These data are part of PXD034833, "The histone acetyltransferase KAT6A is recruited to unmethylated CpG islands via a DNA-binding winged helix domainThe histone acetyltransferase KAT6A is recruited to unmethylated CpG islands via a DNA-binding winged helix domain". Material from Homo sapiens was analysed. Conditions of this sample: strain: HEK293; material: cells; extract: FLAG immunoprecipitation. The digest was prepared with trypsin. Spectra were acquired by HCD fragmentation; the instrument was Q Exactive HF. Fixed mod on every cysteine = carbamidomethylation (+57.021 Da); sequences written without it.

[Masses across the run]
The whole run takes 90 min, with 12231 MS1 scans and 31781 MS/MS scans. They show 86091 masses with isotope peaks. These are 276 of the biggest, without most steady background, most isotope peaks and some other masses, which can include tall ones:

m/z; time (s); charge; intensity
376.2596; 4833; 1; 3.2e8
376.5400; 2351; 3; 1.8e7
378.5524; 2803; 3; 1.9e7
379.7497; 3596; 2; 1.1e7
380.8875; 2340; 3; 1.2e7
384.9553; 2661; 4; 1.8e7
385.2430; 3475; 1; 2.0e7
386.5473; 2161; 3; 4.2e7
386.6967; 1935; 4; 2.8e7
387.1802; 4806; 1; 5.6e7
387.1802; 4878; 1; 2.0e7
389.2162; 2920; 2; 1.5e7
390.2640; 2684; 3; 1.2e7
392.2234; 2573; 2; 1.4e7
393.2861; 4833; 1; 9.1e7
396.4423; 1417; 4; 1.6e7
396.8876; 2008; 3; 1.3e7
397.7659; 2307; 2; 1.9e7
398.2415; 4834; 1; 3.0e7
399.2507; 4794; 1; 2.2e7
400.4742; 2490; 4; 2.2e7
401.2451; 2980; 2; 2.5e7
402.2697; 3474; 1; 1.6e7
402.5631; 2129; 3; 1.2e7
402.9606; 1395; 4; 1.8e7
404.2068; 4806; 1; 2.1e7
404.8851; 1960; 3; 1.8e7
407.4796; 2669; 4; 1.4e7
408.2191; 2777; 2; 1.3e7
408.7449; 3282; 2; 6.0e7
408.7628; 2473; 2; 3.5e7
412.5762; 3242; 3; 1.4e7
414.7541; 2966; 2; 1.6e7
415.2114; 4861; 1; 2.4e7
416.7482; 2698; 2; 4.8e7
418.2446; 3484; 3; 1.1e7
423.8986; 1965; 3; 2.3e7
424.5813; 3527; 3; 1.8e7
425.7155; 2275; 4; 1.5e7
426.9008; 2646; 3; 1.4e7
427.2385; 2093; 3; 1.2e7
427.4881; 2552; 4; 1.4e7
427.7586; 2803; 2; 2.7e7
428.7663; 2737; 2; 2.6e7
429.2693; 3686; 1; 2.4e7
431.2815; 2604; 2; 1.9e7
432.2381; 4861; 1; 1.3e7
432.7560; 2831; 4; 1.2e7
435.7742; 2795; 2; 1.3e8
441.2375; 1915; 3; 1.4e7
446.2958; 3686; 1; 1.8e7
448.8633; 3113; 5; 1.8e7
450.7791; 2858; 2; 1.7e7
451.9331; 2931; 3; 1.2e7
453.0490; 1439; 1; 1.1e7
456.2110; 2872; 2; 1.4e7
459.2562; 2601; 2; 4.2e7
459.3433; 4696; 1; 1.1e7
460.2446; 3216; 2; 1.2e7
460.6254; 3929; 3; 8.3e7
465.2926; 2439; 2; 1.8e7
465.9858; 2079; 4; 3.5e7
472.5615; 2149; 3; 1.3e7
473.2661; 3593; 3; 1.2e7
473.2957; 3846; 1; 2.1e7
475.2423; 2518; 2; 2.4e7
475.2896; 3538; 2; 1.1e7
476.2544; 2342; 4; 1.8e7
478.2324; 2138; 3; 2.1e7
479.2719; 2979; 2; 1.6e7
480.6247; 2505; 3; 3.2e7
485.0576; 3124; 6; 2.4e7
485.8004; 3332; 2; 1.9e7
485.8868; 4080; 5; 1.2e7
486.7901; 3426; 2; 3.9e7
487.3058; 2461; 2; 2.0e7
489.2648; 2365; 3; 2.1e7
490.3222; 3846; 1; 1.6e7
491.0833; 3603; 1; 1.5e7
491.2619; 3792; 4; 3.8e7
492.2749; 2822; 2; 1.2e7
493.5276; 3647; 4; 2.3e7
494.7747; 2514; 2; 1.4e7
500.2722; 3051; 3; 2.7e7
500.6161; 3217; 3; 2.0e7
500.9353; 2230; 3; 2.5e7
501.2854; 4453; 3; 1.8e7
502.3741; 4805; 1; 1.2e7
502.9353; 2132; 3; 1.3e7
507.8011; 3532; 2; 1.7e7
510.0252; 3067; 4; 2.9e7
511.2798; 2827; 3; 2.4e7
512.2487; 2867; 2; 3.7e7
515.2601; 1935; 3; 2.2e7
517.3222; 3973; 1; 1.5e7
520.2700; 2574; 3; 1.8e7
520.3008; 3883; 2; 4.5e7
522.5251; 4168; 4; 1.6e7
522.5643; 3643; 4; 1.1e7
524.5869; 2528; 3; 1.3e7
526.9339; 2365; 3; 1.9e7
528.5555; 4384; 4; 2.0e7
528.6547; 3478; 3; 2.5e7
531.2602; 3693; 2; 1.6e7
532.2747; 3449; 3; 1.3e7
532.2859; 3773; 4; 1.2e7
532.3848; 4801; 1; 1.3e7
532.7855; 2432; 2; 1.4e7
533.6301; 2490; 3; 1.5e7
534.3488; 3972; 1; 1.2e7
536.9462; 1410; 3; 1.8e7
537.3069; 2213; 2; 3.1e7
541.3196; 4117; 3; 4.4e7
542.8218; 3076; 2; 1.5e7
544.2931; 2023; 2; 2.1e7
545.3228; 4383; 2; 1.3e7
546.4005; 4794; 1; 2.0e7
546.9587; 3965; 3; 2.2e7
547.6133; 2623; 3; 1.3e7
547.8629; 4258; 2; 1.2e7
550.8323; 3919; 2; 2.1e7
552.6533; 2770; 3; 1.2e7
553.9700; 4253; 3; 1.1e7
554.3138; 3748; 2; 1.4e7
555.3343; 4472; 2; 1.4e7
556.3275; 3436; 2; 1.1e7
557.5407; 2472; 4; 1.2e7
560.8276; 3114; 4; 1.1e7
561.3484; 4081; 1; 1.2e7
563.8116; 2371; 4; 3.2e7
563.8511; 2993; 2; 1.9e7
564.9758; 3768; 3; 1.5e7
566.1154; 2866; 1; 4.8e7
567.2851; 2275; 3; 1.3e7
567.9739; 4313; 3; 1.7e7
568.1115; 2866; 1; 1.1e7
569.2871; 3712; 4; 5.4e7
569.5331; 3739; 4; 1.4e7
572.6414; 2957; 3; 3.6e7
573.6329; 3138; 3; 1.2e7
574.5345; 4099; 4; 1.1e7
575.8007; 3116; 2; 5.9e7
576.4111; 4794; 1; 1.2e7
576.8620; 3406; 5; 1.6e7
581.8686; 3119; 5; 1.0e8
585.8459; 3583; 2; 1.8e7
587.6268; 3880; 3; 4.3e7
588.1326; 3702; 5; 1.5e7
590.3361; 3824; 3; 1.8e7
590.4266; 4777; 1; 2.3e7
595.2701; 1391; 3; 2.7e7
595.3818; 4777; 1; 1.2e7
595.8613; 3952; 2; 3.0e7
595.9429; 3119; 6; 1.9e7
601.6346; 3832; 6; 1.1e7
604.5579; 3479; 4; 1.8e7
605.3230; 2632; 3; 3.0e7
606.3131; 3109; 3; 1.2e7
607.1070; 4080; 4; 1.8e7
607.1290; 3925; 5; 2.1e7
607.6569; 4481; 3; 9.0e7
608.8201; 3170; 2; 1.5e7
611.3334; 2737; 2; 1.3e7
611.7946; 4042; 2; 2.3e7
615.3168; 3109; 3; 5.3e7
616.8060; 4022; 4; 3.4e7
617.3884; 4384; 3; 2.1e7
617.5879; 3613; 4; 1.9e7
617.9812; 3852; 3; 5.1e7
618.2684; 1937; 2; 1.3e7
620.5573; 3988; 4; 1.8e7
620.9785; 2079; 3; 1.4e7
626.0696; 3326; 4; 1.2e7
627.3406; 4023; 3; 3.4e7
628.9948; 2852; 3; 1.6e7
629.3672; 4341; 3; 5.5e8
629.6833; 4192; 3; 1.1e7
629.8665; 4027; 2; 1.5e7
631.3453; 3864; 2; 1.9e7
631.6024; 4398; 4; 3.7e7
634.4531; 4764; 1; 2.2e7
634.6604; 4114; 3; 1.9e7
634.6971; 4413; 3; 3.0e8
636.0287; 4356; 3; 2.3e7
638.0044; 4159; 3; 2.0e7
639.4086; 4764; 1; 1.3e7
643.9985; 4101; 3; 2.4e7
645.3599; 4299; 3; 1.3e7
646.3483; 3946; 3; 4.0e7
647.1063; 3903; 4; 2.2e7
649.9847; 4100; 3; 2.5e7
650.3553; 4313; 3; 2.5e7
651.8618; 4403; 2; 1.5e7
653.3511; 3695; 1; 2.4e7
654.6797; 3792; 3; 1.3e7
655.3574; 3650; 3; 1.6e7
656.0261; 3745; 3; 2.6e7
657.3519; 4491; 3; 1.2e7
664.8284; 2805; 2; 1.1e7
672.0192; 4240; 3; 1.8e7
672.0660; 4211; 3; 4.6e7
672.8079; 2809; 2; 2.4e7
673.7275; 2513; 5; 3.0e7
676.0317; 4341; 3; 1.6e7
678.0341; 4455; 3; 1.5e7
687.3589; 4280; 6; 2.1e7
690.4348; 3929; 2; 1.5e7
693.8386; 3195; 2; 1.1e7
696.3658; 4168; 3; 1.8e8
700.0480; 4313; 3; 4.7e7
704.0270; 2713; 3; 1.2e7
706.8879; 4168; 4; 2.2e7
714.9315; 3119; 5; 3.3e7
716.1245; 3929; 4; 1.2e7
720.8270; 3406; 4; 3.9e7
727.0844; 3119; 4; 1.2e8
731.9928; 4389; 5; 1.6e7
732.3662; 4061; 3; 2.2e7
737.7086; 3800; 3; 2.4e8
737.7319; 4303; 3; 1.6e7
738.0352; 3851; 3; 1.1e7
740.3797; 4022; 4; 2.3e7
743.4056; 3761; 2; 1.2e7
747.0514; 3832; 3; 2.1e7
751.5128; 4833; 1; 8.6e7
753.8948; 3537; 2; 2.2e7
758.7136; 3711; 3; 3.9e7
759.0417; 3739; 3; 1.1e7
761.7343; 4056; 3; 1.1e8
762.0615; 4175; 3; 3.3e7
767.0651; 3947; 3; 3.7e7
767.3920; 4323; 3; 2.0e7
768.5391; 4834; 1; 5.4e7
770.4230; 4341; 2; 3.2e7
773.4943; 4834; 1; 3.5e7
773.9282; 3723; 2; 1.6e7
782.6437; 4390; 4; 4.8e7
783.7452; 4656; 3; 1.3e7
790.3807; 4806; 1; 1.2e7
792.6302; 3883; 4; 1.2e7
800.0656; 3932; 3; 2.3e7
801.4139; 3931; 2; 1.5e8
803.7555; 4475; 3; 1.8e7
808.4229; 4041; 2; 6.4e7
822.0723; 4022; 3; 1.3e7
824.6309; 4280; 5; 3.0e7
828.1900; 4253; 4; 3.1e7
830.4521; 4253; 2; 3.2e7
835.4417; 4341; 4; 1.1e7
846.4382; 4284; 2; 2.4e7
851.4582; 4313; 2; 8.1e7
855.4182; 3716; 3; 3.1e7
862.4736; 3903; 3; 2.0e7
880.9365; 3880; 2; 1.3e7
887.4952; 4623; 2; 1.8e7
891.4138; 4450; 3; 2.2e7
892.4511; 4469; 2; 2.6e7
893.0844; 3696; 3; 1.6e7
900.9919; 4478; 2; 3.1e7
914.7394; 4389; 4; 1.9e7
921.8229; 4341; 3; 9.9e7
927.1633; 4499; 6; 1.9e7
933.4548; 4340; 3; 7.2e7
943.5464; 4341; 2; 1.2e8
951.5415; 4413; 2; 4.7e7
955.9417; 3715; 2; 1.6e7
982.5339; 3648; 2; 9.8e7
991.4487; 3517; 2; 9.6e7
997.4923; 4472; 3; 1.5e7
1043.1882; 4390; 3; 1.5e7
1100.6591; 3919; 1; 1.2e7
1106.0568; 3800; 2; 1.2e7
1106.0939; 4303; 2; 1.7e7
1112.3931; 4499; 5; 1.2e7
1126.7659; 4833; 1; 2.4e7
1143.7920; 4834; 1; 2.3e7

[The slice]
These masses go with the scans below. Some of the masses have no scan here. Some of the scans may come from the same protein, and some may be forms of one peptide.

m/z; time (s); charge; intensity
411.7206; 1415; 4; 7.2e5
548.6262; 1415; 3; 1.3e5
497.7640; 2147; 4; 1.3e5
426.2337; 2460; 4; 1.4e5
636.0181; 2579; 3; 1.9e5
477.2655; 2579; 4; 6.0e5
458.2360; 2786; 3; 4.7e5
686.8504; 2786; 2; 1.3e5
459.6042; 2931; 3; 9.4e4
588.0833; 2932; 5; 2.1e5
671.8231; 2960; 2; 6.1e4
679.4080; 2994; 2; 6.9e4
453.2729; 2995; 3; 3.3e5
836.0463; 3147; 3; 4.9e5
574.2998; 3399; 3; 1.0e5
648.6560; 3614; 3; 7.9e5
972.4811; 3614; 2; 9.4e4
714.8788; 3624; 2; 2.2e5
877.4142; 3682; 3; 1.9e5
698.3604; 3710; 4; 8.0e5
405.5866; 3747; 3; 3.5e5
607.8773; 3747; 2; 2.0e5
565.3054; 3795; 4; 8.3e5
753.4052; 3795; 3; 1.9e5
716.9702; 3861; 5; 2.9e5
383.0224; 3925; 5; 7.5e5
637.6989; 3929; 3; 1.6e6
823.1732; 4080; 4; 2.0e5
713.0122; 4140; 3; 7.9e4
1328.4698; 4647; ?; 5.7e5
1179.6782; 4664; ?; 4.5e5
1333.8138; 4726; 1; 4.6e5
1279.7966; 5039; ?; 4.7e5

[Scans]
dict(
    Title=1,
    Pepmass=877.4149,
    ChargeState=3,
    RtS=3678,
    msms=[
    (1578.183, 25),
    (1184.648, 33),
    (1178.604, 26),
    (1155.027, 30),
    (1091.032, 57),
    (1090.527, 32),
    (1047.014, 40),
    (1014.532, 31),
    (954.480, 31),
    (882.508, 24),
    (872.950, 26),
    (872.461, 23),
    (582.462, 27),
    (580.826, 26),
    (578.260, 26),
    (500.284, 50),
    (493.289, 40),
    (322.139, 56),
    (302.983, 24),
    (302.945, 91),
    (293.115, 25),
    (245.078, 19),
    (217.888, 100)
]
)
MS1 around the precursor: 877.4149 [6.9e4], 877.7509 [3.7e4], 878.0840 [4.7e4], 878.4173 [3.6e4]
Sequence: TGYESGEYEMLGEGLGVKETPQQK
How sure: good, 90%
Other possibilities: nothing close
Source protein: Dynactin subunit 2 (DCTN2, Q13561)
Identified fragments:
  322.139 b3
  500.284 y4
  872.461 y16²⁺
  1047.014 y19²⁺
  1090.527 y20²⁺
  1091.032 y20²⁺ iso1
  1184.648 y11

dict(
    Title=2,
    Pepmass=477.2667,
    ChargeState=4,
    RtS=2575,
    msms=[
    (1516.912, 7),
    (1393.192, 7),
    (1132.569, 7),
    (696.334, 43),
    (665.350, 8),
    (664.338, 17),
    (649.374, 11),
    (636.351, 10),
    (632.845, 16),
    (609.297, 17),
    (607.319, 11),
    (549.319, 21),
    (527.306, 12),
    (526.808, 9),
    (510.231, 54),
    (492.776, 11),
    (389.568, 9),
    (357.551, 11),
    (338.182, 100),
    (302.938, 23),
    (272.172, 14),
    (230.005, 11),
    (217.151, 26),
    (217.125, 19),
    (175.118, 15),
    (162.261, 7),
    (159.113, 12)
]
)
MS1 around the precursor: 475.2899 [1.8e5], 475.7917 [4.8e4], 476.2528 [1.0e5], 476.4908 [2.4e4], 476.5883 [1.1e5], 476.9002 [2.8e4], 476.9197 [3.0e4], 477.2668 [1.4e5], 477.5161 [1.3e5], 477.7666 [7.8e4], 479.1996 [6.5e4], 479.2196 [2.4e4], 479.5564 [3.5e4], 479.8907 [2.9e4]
Sequence: IKKDEKQNLLSVGDYR
How sure: good, 90%
Other possibilities: nothing close
Source protein: SWI/SNF-related matrix-associated actin-dependent regulator of chromatin subfamily A member 5 (SMARCA5, O60264)
Identified fragments:
  175.118 y1
  338.182 y2
  492.776 b8²⁺
  510.231 y4
  549.319 b9²⁺
  609.297 y5
  649.374 b11²⁺
  696.334 y6

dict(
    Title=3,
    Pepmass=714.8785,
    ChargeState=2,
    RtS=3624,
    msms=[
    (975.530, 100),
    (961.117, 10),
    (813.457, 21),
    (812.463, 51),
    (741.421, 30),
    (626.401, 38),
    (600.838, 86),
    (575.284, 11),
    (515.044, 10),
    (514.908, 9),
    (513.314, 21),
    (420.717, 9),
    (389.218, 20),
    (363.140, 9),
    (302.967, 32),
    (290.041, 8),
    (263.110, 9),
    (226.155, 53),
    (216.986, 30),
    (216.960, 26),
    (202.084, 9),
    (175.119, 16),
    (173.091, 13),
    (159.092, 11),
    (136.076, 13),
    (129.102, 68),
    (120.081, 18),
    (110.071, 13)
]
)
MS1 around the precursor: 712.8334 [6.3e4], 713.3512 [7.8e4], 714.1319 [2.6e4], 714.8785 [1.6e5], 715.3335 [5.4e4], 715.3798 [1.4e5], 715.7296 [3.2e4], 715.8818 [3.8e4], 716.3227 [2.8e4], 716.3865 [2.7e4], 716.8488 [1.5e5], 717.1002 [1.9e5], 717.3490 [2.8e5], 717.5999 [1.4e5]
Sequence: [Acetyl]-ADPKYADLPGIAR
How sure: firm, 98%
Other possibilities: nothing close
Source protein: Dynactin subunit 2 (DCTN2, Q13561)
Identified fragments:
  136.076 immonium Y
  175.119 y1
  226.155 internal PK
  389.218 internal PKY
  513.314 y5
  575.284 internal PKYAD
  600.838 y11²⁺
  626.401 y6
  741.421 y7
  812.463 y8
  975.530 y9

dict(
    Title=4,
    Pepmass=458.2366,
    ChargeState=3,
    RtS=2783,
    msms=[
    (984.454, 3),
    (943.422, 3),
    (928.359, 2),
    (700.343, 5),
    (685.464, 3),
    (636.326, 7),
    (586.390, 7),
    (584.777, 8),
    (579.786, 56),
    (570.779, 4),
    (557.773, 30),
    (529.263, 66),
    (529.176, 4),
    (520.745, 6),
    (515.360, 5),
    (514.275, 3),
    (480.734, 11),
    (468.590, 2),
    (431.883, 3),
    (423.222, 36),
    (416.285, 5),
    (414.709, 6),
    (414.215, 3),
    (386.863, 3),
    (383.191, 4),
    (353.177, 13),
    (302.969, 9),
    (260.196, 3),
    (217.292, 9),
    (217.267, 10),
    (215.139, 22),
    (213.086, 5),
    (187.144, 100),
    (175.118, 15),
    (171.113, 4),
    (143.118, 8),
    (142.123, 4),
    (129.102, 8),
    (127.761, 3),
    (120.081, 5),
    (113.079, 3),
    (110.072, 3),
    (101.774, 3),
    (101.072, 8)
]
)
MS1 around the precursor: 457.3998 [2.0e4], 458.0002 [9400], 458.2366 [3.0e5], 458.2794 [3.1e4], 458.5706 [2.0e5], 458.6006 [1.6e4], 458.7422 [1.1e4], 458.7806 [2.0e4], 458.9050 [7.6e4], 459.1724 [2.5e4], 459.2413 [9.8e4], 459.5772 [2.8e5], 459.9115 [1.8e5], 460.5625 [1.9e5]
Sequence: TLTPDQWARER
How sure: firm, 99%
Other possibilities: nothing close
Source protein: BolA-like protein 2 (BOLA2, Q9H3K6)
Identified fragments:
  101.072 immonium Q
  175.118 y1
  187.144 a2
  213.086 internal PD
  215.139 b2
  353.177 y8³⁺
  414.215 y6-H2O²⁺
  414.709 y6-NH3²⁺
  423.222 y6²⁺
  480.734 y7²⁺
  514.275 y4-NH3
  520.745 y8-NH3²⁺
  529.263 y8²⁺
  570.779 y9-H2O²⁺
  579.786 y9²⁺
  636.326 y10²⁺
  700.343 y5-NH3

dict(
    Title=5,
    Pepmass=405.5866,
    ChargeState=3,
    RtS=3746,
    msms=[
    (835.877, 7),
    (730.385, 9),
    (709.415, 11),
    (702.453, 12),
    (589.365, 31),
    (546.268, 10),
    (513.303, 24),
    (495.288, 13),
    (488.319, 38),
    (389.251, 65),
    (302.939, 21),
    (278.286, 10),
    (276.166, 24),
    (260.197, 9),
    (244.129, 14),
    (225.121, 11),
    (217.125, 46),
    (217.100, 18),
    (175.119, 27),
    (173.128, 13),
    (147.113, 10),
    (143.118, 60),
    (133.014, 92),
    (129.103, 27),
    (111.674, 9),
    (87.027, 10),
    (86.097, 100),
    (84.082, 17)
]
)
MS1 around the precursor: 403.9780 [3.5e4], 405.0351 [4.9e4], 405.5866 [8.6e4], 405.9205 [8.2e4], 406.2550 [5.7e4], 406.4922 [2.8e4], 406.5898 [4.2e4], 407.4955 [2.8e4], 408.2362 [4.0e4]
Sequence: GLDKVITVLTR
How sure: firm, 99%
Other possibilities: nothing close
Source protein: Maternal embryonic leucine zipper kinase (MELK, Q14680)
Identified fragments:
  84.082 immonium K-NH3
  86.097 immonium L/I
  143.118 a2
  175.119 y1
  244.129 internal DK
  276.166 y2
  389.251 y3
  488.319 y4
  495.288 b5-H2O
  513.303 b5
  589.365 y5
  702.453 y6

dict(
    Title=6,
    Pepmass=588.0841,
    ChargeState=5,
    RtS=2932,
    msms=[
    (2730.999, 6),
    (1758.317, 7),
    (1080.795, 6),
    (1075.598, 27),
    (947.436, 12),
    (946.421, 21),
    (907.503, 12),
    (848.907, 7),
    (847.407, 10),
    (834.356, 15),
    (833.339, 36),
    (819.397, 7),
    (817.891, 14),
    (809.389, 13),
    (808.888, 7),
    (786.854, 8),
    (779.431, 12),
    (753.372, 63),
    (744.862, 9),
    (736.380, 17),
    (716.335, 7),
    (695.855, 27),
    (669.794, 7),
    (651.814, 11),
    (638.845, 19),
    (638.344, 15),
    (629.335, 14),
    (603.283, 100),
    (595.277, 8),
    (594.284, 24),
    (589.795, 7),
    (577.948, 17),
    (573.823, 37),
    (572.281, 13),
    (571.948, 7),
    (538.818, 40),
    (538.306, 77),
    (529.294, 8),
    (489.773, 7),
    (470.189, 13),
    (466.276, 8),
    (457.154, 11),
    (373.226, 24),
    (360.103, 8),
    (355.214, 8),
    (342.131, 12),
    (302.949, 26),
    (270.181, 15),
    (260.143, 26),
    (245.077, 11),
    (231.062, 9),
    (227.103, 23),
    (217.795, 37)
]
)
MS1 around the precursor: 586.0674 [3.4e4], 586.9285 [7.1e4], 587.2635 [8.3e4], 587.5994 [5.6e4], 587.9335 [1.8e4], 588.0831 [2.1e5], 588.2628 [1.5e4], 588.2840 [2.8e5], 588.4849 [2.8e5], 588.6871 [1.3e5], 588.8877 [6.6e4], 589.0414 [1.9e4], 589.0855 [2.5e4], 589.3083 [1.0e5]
Sequence: MKLPEHPEGGEPEDDEAPAKGKFNWK
How sure: firm, 99%
Other possibilities: nothing close
Source protein: Cell growth-regulating nucleolar protein (LYAR, Q9NX58)
Identified fragments:
  227.103 internal PE
  231.062 internal DD
  245.077 internal ED
  260.143 b2
  342.131 internal PED
  355.214 b3-H2O
  360.103 internal EDD
  373.226 b3
  457.154 internal PEDD
  470.189 internal PEGGE
  489.773 y8²⁺
  538.306 y9²⁺
  573.823 y10²⁺
  577.948 y15³⁺
  594.284 b11-H2O²⁺
  603.283 b11²⁺
  629.335 y11-H2O²⁺
  638.344 y11²⁺
  638.845 y11²⁺ iso1
  651.814 b12²⁺
  695.855 y12²⁺
  716.335 b13²⁺
  736.380 b6
  744.862 y13-NH3²⁺
  753.372 y13²⁺
  808.888 y14-H2O²⁺
  809.389 y14-H2O²⁺ iso1
  817.891 y14²⁺
  907.503 y7
  1075.598 y9

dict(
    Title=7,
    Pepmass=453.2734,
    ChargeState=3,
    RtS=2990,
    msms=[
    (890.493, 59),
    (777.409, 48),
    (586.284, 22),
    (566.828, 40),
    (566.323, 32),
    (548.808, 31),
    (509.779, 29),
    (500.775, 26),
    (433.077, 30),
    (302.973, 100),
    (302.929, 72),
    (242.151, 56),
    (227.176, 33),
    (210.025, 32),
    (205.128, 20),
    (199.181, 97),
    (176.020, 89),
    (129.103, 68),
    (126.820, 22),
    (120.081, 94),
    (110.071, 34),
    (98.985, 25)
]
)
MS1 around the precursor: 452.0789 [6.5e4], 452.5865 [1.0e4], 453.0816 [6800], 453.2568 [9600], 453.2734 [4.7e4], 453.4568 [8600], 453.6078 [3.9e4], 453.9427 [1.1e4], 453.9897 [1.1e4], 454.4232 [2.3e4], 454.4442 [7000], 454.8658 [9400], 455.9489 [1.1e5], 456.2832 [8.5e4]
Sequence: LLLQLEATKNSK
How sure: good, 90%
Other possibilities: nothing close
Source protein: Dynactin subunit 2 (DCTN2, Q13561)
Identified fragments:
  129.103 y1-H2O
  199.181 a2
  227.176 b2
  500.775 y9-H2O²⁺
  509.779 y9²⁺
  566.323 y10²⁺
  566.828 y10²⁺ iso1
  777.409 y7
  890.493 y8

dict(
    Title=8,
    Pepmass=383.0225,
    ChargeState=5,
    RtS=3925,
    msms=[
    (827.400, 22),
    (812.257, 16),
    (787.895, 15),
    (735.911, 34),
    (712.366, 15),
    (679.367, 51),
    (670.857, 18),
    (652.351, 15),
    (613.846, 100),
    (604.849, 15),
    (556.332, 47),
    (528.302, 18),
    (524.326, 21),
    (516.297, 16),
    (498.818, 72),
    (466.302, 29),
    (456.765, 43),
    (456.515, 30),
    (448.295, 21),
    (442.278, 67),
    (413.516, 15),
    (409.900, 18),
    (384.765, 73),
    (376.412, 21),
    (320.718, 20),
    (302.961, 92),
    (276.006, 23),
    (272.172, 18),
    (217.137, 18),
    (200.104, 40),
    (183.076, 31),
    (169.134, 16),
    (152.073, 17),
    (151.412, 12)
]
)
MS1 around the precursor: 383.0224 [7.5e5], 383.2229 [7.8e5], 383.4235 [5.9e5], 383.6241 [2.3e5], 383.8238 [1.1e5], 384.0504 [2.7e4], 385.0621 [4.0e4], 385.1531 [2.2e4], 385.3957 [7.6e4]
Sequence: AQLKLMDDLDKVLRPR
How sure: firm, 99%
Other possibilities: nothing close
Source protein: Calmodulin-regulated spectrin-associated protein 3 (CAMSAP3, Q9P1Y5)
Identified fragments:
  183.076 b2-NH3
  200.104 b2
  272.172 y2
  320.718 y5²⁺
  384.765 y6²⁺
  442.278 y7²⁺
  498.818 y8²⁺
  524.326 y4-NH3
  556.332 y9²⁺
  604.849 y10-H2O²⁺
  613.846 y10²⁺
  670.857 y11-NH3²⁺
  679.367 y11²⁺
  735.911 y12²⁺

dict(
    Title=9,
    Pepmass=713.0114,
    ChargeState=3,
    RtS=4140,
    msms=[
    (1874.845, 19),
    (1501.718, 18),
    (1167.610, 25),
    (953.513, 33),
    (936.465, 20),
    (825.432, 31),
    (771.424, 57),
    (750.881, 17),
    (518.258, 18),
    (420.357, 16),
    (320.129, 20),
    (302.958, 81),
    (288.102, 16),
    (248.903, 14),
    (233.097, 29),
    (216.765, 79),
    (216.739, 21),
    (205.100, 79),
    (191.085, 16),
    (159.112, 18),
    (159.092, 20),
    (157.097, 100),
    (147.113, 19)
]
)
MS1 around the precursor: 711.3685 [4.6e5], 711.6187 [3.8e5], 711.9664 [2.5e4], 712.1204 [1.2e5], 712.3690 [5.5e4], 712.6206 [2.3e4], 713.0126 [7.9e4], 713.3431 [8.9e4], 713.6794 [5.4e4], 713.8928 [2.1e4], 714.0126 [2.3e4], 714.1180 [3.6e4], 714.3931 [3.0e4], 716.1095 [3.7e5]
Sequence: TMSMSVDAFTIQGHLWQGK
How sure: good, 90%
Other possibilities: nothing close
Source protein: Calmodulin-regulated spectrin-associated protein 3 (CAMSAP3, Q9P1Y5)
Identified fragments:
  147.113 y1
  159.092 immonium W
  205.100 a2
  233.097 b2
  320.129 b3
  750.881 y13²⁺
  825.432 y7
  936.465 y8-NH3
  953.513 y8
  1167.610 y10

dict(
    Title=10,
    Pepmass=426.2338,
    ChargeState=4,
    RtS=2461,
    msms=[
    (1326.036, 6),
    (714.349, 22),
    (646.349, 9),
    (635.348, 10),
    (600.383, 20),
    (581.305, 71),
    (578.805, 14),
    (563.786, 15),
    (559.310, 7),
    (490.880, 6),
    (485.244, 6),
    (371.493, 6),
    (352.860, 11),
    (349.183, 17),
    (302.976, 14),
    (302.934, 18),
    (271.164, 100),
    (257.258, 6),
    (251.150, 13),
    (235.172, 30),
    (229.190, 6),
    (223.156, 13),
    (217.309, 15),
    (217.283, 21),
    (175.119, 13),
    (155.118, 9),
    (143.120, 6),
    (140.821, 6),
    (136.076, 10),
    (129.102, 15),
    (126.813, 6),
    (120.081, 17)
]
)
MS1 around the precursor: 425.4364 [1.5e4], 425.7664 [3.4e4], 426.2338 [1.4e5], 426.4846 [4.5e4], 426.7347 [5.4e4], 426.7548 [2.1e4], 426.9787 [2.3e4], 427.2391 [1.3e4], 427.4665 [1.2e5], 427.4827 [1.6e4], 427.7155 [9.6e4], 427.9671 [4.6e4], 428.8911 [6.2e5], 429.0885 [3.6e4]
Sequence: LRRDPFRDSPLSSR
How sure: good, 90%
Other possibilities: nothing close
Source protein: Heat shock protein beta-8 (HSPB8, Q9UJY1)
Identified fragments:
  120.081 immonium F
  175.119 y1
  271.164 b4²⁺
  349.183 y3
  352.860 b8³⁺
  559.310 y5
  563.786 b9-NH3²⁺
  581.305 y10²⁺
  646.349 y6

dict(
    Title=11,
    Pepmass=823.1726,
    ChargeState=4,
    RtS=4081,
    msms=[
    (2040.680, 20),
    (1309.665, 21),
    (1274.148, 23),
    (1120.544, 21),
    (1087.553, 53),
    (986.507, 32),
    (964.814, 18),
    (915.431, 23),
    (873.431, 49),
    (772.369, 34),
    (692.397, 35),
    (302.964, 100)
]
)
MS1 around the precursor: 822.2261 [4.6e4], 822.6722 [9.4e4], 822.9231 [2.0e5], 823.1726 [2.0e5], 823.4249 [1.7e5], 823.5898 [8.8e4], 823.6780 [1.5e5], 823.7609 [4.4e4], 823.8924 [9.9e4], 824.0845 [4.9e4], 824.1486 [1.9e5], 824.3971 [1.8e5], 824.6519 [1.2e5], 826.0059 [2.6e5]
Sequence: LVNACLAEELPHIHAFEQKTLTPDQWAR as its M+2 isotope
How sure: tentative, 55%
Other possibilities: none of these - tentative, 45%
Source protein: BolA-like protein 2 (BOLA2, Q9H3K6), if the peptide is right
Identified fragments:
  772.369 y6
  873.431 y7
  986.507 y8
  1087.553 y9

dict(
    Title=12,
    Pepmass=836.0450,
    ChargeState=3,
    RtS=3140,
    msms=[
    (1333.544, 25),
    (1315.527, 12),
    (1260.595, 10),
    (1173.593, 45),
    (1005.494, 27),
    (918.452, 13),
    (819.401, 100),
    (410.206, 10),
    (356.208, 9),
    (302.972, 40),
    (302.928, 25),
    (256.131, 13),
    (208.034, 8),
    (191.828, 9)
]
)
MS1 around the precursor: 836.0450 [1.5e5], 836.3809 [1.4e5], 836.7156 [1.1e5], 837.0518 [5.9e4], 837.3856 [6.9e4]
Sequence: ERDWENGSNASSPASVPEYTGPR
How sure: tentative, 60%
Other possibilities: none of these - tentative, 40%
Source protein: Calmodulin-regulated spectrin-associated protein 3 (CAMSAP3, Q9P1Y5), if the peptide is right
Identified fragments:
  256.131 internal SPA
  410.206 y7²⁺
  819.401 y7
  1005.494 y9
  1173.593 y11
  1315.527 b12-H2O
  1333.544 b12

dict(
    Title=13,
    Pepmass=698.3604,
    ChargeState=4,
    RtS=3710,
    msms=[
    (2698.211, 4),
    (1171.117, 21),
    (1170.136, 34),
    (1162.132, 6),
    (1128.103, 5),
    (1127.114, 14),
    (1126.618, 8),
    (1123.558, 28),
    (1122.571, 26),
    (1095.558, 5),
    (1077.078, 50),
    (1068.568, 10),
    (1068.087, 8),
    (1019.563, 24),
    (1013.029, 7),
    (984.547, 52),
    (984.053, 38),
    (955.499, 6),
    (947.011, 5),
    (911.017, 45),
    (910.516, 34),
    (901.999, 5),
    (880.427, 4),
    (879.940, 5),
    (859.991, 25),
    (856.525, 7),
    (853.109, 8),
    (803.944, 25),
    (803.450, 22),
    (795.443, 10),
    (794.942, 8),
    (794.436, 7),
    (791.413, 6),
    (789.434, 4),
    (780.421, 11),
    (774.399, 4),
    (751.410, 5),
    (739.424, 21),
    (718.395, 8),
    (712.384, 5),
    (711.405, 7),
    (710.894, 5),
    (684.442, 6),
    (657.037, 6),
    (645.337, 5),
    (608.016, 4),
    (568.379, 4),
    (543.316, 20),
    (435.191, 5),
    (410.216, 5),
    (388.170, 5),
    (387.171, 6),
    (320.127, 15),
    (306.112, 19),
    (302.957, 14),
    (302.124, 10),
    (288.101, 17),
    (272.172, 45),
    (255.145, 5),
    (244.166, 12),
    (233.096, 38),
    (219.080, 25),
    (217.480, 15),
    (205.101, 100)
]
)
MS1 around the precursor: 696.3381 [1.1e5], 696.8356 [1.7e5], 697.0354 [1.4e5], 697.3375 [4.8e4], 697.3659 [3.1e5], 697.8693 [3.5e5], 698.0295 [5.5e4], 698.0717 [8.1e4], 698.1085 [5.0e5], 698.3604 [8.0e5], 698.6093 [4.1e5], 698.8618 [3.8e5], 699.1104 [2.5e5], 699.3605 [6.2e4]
Sequence: TMSMSVDAFTIQGHLWQGKKPTTPK as its M+1 isotope
How sure: firm, 99%
Other possibilities: nothing close
Source protein: Calmodulin-regulated spectrin-associated protein 3 (CAMSAP3, Q9P1Y5)
Identified fragments:
  205.101 a2
  219.080 internal MS
  233.096 b2
  244.166 y2
  288.101 internal SMS-H2O
  306.112 internal SMS
  320.127 b3
  435.191 internal DAFT
  543.316 y5
  710.894 y12²⁺
  718.395 y19³⁺
  739.424 y13²⁺
  751.410 y20³⁺
  780.421 y21³⁺
  794.436 y14-H2O²⁺
  794.942 y14-NH3²⁺
  795.443 y14-NH3²⁺ iso1
  803.450 y14²⁺
  853.109 y23³⁺
  856.525 y8
  859.991 y15²⁺
  901.999 y16-NH3²⁺
  910.516 y16²⁺
  911.017 y16²⁺ iso1
  984.053 y17²⁺
  984.547 y17²⁺ iso1
  1019.563 y18²⁺
  1068.087 y19-H2O²⁺
  1068.568 y19-NH3²⁺
  1077.078 y19²⁺
  1126.618 y20²⁺
  1127.114 y20²⁺ iso1
  1170.136 y21²⁺

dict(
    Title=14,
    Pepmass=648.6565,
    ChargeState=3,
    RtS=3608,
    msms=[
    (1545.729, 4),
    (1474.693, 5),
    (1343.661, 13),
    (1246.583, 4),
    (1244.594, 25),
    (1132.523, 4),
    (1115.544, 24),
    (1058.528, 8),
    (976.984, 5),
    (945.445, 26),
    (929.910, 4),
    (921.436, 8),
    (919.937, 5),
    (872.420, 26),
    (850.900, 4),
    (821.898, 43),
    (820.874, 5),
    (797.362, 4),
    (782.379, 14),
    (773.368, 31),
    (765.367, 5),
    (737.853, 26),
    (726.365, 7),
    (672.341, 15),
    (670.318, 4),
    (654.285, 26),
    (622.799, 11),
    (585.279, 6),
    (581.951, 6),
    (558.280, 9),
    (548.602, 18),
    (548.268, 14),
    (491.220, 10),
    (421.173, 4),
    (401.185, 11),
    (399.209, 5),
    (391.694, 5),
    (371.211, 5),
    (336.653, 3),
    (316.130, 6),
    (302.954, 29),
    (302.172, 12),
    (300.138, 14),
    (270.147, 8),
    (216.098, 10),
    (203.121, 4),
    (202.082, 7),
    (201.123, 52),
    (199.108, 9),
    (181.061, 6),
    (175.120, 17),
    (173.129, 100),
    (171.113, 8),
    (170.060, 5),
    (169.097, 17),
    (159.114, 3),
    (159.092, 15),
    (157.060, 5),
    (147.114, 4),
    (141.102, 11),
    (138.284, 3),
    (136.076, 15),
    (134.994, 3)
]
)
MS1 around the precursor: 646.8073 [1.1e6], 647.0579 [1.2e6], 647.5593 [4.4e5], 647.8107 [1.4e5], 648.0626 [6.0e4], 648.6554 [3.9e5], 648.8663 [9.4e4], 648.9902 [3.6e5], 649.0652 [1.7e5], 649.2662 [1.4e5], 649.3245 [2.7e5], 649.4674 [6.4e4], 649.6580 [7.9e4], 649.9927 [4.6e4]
Sequence: TVTPAMVEGIYKYNSDR
How sure: firm, 99%
Other possibilities: nothing close
Source protein: Calmodulin-regulated spectrin-associated protein 3 (CAMSAP3, Q9P1Y5)
Identified fragments:
  136.076 immonium Y
  141.102 internal PA-CO
  169.097 internal PA
  171.113 internal GI
  173.129 a2
  175.120 y1
  199.108 internal TP
  201.123 b2
  202.082 internal NS
  270.147 internal TPA
  300.138 internal PAM
  302.172 b3
  391.694 y6²⁺
  399.209 internal PAMV
  401.185 internal TPAM
  491.220 y4
  548.268 y14³⁺
  548.602 y14³⁺ iso1
  558.280 y9²⁺
  581.951 y15³⁺
  622.799 y10²⁺
  654.285 y5
  672.341 y11²⁺
  737.853 y12²⁺
  773.368 y13²⁺
  782.379 y6
  821.898 y14²⁺
  872.420 y15²⁺
  945.445 y7
  1058.528 y8
  1115.544 y9
  1244.594 y10
  1343.661 y11
  1474.693 y12
  1545.729 y13

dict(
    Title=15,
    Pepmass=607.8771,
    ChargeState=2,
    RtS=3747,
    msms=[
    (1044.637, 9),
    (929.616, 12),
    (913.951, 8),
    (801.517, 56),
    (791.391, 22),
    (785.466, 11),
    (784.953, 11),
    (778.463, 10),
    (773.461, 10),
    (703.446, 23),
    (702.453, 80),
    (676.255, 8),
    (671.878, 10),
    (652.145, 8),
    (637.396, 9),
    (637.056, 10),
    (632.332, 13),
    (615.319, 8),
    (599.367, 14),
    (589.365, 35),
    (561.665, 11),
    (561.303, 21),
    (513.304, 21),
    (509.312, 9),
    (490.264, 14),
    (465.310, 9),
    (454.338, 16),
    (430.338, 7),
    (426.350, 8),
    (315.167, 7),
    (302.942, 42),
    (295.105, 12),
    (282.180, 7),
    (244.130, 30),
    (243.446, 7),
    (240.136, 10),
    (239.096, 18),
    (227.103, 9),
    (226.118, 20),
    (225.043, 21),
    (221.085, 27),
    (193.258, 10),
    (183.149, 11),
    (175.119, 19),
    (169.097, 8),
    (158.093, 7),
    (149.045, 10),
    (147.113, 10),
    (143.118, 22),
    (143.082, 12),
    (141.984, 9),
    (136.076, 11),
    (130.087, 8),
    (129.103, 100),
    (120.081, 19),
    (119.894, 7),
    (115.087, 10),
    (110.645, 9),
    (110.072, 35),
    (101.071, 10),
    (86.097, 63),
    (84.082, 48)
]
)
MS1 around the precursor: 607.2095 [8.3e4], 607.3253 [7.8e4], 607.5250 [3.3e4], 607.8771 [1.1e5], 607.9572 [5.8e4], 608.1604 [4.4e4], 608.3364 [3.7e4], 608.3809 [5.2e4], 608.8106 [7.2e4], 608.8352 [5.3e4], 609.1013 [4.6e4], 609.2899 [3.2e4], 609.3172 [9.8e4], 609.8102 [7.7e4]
Same neutral mass as scan 5, in a different charge state and at about the same time. Recurring here: that scan's b5, y1, y5 and y6.
Sequence: GLDKVITVLTR
How sure: firm, 99%
Other possibilities: nothing close
Source protein: Maternal embryonic leucine zipper kinase (MELK, Q14680)
Identified fragments:
  84.082 immonium K-NH3
  86.097 immonium L/I
  143.118 a2
  158.093 y1-NH3
  175.119 y1
  465.310 y8²⁺
  513.304 b5
  589.365 y5
  599.367 precursor-NH3²⁺
  702.453 y6
  801.517 y7
  929.616 y8
  1044.637 y9

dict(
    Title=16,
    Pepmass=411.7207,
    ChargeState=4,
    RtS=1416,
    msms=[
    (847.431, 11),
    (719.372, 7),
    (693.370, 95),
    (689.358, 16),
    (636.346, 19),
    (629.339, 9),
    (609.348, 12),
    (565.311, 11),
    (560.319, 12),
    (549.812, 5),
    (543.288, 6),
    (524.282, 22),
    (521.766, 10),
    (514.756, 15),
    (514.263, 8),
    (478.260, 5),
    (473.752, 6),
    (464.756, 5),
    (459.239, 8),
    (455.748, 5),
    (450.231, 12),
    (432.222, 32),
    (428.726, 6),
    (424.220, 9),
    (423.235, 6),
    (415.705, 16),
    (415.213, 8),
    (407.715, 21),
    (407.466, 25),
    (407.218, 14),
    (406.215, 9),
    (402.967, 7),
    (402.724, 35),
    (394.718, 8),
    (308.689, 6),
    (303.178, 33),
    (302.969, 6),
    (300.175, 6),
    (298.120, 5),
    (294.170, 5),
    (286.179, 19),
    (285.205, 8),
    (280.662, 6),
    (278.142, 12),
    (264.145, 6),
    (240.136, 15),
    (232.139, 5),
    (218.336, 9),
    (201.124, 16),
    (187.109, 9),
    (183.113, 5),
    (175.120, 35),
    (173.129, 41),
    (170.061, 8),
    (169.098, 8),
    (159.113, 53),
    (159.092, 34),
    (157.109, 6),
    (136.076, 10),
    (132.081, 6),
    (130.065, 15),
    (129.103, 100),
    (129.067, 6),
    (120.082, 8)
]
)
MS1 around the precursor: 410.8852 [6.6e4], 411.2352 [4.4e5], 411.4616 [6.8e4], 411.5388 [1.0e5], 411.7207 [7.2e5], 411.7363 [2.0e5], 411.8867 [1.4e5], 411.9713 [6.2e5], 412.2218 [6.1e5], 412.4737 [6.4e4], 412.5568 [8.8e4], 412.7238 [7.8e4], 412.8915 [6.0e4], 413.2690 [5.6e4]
Sequence: RKQWQEVEKEQR
How sure: firm, 99%
Other possibilities: nothing close
Source protein: Calmodulin-regulated spectrin-associated protein 3 (CAMSAP3, Q9P1Y5)
Identified fragments:
  157.109 y1-H2O
  159.092 immonium W
  175.120 y1
  280.662 y4²⁺
  285.205 b2
  300.175 b4²⁺
  303.178 y2
  394.718 y6²⁺
  407.218 precursor-H2O⁴⁺
  407.466 precursor-NH3⁴⁺
  407.715 precursor-NH3⁴⁺ iso1
  428.726 b6²⁺
  432.222 y3
  450.231 y7-H2O²⁺
  459.239 y7²⁺
  478.260 b7²⁺
  514.263 y8-H2O²⁺
  514.756 y8-NH3²⁺
  543.288 y4-NH3
  560.319 y4
  689.358 y5

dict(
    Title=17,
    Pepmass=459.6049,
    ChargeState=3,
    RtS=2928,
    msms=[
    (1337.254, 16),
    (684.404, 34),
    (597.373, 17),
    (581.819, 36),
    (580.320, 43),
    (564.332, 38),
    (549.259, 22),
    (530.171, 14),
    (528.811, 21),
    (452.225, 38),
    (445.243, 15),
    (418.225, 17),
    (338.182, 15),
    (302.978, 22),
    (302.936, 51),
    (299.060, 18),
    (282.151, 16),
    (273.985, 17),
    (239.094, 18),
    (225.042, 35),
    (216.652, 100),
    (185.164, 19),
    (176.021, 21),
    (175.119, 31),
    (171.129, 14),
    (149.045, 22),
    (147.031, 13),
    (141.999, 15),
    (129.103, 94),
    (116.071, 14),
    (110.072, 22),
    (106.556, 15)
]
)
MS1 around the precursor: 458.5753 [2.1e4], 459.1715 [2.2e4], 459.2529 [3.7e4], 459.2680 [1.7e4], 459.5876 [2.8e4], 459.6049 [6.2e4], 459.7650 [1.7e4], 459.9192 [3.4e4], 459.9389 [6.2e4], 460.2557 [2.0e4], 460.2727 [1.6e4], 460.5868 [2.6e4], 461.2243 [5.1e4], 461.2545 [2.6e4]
Sequence: LRLVDSIKNYR
How sure: firm, 99%
Other possibilities: nothing close
Source protein: ATP-dependent RNA helicase DDX54 (DDX54, Q8TDD1)
Identified fragments:
  175.119 y1
  282.151 y4-NH3²⁺
  338.182 y2
  452.225 y3
  580.320 y4
  597.373 b5
  684.404 b6

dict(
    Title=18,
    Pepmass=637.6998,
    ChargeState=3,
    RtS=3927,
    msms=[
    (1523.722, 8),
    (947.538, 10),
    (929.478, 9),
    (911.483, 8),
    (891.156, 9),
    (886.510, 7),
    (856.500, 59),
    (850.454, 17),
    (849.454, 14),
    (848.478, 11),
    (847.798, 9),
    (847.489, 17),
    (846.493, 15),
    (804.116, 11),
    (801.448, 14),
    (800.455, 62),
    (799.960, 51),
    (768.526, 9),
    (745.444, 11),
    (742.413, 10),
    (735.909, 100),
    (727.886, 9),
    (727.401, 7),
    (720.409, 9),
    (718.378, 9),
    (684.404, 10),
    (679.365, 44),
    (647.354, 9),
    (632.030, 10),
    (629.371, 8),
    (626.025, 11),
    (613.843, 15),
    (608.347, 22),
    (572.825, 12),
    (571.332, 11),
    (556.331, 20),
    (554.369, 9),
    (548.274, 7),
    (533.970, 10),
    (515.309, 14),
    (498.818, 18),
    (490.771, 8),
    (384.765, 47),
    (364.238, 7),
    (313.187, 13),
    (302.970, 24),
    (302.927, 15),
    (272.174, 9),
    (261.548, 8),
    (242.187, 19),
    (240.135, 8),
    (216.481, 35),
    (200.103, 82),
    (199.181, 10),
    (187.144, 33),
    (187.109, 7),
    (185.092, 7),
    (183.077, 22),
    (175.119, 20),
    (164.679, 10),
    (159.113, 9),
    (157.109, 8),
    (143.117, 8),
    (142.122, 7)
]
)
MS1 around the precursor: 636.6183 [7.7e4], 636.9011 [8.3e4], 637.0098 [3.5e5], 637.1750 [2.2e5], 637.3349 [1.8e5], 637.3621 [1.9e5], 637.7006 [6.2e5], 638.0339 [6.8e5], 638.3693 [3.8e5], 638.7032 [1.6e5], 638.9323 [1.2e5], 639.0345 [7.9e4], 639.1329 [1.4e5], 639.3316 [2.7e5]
Same neutral mass as scan 8, in a different charge state and at about the same time. The peaks in common include that scan's b2, y2, y6²⁺, y8²⁺, y9²⁺, y10²⁺, y11²⁺ and y12²⁺.
Sequence: AQLKLMDDLDKVLRPR
How sure: firm, 99%
Other possibilities: nothing close
Source protein: Calmodulin-regulated spectrin-associated protein 3 (CAMSAP3, Q9P1Y5)
Identified fragments:
  157.109 y1-H2O
  175.119 y1
  183.077 b2-NH3
  200.103 b2
  242.187 internal LK
  272.174 y2
  313.187 b3
  384.765 y6²⁺
  498.818 y8²⁺
  554.369 b5
  556.331 y9²⁺
  571.332 y14³⁺
  613.843 y10²⁺
  632.030 precursor-NH3³⁺
  679.365 y11²⁺
  727.401 y12-NH3²⁺
  735.909 y12²⁺
  742.413 b13²⁺
  768.526 y6
  799.960 y13²⁺
  800.455 y13²⁺ iso1
  847.489 y14-H2O²⁺
  856.500 y14²⁺

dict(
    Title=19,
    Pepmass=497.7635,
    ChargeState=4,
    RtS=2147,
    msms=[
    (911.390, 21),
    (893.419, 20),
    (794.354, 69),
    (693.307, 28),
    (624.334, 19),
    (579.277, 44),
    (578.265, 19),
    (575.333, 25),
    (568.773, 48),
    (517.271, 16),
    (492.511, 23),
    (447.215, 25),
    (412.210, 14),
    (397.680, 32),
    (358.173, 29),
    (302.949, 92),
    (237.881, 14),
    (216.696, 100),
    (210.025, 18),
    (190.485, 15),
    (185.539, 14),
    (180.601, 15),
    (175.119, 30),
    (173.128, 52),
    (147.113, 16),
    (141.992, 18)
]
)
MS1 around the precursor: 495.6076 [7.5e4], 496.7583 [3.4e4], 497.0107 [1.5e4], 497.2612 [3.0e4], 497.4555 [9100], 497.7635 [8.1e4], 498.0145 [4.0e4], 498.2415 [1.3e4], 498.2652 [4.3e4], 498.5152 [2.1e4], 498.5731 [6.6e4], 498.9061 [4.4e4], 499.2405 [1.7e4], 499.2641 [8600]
Sequence: KKVLAQYYTVTDEHHR
How sure: good, 90%
Other possibilities: nothing close
Source protein: Cell growth-regulating nucleolar protein (LYAR, Q9NX58)
Identified fragments:
  175.119 y1
  397.680 y6²⁺
  447.215 y7²⁺
  693.307 y5
  794.354 y6
  893.419 y7

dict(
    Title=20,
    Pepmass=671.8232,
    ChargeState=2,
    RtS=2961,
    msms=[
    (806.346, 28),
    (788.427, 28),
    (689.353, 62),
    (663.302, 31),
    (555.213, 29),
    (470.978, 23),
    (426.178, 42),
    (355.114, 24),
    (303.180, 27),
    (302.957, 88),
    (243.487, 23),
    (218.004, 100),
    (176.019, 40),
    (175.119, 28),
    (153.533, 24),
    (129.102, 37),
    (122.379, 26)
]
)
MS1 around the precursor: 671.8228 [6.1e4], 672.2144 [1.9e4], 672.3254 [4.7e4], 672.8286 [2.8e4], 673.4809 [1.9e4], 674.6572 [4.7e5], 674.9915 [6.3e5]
Against scan 16, the neutral mass is about 301.22 Da lighter. Recurring here: that scan's y1, y2 and y5.
Sequence: [Gln->pyro-Glu]-QWQEVEKEQR
How sure: firm, 99%
Other possibilities: nothing close
Source protein: Calmodulin-regulated spectrin-associated protein 3 (CAMSAP3, Q9P1Y5)
Identified fragments:
  175.119 y1
  303.180 y2
  426.178 b3
  555.213 b4
  663.302 precursor-NH3²⁺
  689.353 y5
  788.427 y6

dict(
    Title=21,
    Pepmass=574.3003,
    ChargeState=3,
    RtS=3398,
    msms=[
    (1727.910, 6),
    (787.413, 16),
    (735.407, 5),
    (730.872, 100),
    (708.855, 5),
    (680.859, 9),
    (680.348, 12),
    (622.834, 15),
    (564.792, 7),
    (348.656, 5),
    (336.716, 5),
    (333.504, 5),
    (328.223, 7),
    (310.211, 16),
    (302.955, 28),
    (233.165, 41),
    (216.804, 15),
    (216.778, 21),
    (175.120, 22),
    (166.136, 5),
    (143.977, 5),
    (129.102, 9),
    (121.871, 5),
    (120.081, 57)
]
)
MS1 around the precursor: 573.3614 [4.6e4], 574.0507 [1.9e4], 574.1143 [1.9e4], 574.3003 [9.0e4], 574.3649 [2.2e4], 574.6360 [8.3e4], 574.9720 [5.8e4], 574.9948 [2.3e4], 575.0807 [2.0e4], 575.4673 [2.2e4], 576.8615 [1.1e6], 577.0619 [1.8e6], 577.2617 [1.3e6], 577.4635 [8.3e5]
Sequence: FITDNTVEERIVER
How sure: good, 90%
Other possibilities: nothing close
Source protein: SWI/SNF-related matrix-associated actin-dependent regulator of chromatin subfamily A member 5 (SMARCA5, O60264)
Identified fragments:
  120.081 immonium F
  175.120 y1
  233.165 a2
  336.716 y5²⁺
  622.834 y10²⁺
  680.348 y11²⁺
  730.872 y12²⁺
  787.413 y13²⁺

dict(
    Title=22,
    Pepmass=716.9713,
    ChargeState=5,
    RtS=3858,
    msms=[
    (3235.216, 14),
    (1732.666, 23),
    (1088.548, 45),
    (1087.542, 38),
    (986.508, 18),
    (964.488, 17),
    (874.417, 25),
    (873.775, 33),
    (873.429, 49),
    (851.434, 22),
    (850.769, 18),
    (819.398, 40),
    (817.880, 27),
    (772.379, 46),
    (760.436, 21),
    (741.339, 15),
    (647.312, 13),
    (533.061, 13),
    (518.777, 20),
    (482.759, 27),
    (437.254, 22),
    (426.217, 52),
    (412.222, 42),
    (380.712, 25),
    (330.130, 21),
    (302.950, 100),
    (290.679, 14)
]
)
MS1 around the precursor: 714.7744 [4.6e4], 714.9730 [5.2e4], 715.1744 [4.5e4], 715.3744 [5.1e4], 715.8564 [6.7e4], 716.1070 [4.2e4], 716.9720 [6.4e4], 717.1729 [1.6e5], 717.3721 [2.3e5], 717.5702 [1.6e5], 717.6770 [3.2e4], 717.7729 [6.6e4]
Sequence: HRLVNACLAEELPHIHAFEQKTLTPDQWAR
How sure: tentative, 60%
Other possibilities: none of these - tentative, 40%
Source protein: BolA-like protein 2 (BOLA2, Q9H3K6), if the peptide is right
Identified fragments:
  330.130 internal AEE
  426.217 b7²⁺
  482.759 b8²⁺
  647.312 b11²⁺
  772.379 y6
  851.434 b7
  873.429 y7
  986.508 y8
  1087.542 y9
  1088.548 y9 iso1

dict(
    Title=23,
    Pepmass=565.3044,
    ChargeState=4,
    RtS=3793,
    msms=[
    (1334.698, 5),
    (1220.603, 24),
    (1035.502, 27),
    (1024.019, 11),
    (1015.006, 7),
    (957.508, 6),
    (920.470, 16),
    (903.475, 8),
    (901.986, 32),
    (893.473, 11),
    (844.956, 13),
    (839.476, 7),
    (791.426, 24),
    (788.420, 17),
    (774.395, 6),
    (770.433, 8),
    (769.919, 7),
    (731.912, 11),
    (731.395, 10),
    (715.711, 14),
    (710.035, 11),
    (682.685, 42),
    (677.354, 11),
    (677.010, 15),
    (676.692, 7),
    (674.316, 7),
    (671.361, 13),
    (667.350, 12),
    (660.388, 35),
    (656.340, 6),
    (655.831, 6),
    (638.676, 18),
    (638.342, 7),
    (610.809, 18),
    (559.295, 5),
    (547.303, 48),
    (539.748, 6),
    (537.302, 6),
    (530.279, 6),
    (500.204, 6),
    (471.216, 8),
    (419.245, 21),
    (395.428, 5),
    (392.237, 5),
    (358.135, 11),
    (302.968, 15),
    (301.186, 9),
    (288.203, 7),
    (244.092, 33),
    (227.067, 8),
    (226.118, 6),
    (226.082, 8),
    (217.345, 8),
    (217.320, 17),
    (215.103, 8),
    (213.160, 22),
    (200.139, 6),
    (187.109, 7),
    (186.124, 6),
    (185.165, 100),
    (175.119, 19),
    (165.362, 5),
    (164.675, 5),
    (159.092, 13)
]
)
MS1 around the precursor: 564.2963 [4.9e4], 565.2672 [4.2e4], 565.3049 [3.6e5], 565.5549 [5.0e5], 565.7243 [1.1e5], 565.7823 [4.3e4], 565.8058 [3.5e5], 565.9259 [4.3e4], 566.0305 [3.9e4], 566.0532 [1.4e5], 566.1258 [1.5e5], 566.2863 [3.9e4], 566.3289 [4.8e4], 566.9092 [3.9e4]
Sequence: LVDQNLNKIGKDEMLQMIR
How sure: firm, 99%
Other possibilities: nothing close
Source protein: SWI/SNF-related matrix-associated actin-dependent regulator of chromatin subfamily A member 5 (SMARCA5, O60264)
Identified fragments:
  175.119 y1
  185.165 a2
  186.124 internal GK
  187.109 internal VD-CO
  213.160 b2
  215.103 internal VD
  244.092 internal DQ
  288.203 y2
  358.135 internal DQN
  419.245 y3
  471.216 internal DQNL
  530.279 y4-NH3
  547.303 y4
  610.809 y10²⁺
  660.388 y5
  667.350 y11²⁺
  682.685 y17³⁺
  715.711 y18³⁺
  731.395 y12²⁺
  774.395 y6-NH3
  788.420 y13²⁺
  791.426 y6
  844.956 y14²⁺
  893.473 y15-NH3²⁺
  901.986 y15²⁺
  920.470 y7
  957.508 y16-NH3²⁺
  1015.006 y17-NH3²⁺
  1035.502 y8
  1220.603 y10

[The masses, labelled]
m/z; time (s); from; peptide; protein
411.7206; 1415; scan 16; RKQWQEVEKEQR; CAMSAP3
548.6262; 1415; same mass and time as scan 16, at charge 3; RKQWQEVEKEQR; CAMSAP3
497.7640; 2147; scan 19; KKVLAQYYTVTDEHHR; LYAR
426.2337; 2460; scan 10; LRRDPFRDSPLSSR; HSPB8
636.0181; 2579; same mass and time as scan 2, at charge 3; IKKDEKQNLLSVGDYR; SMARCA5
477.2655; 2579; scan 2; IKKDEKQNLLSVGDYR; SMARCA5
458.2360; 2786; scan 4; TLTPDQWARER; BOLA2
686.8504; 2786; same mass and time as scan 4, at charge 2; TLTPDQWARER; BOLA2
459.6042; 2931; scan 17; LRLVDSIKNYR; DDX54
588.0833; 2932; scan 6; MKLPEHPEGGEPEDDEAPAKGKFNWK; LYAR
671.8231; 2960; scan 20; [Gln->pyro-Glu]-QWQEVEKEQR; CAMSAP3
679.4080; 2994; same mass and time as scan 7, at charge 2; LLLQLEATKNSK; DCTN2
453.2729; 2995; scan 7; LLLQLEATKNSK; DCTN2
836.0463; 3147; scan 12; ERDWENGSNASSPASVPEYTGPR (uncertain); CAMSAP3, if the peptide is right
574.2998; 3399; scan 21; FITDNTVEERIVER; SMARCA5
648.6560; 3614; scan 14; TVTPAMVEGIYKYNSDR; CAMSAP3
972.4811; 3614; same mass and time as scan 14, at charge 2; TVTPAMVEGIYKYNSDR; CAMSAP3
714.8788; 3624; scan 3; [Acetyl]-ADPKYADLPGIAR; DCTN2
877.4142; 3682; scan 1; TGYESGEYEMLGEGLGVKETPQQK; DCTN2
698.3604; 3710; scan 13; TMSMSVDAFTIQGHLWQGKKPTTPK as its M+1 isotope; CAMSAP3
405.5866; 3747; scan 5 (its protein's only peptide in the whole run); GLDKVITVLTR; MELK (rests on one peptide)
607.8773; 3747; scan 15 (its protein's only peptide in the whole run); GLDKVITVLTR; MELK (rests on one peptide)
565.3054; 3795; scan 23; LVDQNLNKIGKDEMLQMIR; SMARCA5
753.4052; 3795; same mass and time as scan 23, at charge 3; LVDQNLNKIGKDEMLQMIR; SMARCA5
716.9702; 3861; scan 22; HRLVNACLAEELPHIHAFEQKTLTPDQWAR (uncertain); BOLA2, if the peptide is right
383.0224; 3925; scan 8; AQLKLMDDLDKVLRPR; CAMSAP3
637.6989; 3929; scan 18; AQLKLMDDLDKVLRPR; CAMSAP3
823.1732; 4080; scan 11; LVNACLAEELPHIHAFEQKTLTPDQWAR as its M+2 isotope (uncertain); BOLA2, if the peptide is right
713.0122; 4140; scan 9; TMSMSVDAFTIQGHLWQGK; CAMSAP3
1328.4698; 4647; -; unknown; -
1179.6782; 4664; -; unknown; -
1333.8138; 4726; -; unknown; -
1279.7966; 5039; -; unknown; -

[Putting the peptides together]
- Scans 1, 3 and 7: 3 peptides of Dynactin subunit 2 (DCTN2, Q13561). These scans cover residues 2-14, 79-102 and 177-188 of its 401 residues.
- Scans 2, 21 and 23: 3 peptides of SWI/SNF-related matrix-associated actin-dependent regulator of chromatin subfamily A member 5 (SMARCA5, O60264). These scans cover residues 127-142, 607-620 and 637-655 of its 1052 residues.
- Scans 6 and 19: 2 peptides of Cell growth-regulating nucleolar protein (LYAR, Q9NX58). These scans cover residues 287-312 and 334-349 of its 379 residues.
- Scans 8, 9, 13, 14, 16, 18 and 20: 6 peptides of Calmodulin-regulated spectrin-associated protein 3 (CAMSAP3, Q9P1Y5). These scans cover residues 920-931, 986-1001, 1192-1208 and 1218-1242 of its 1249 residues. Scan 12 may belong here too.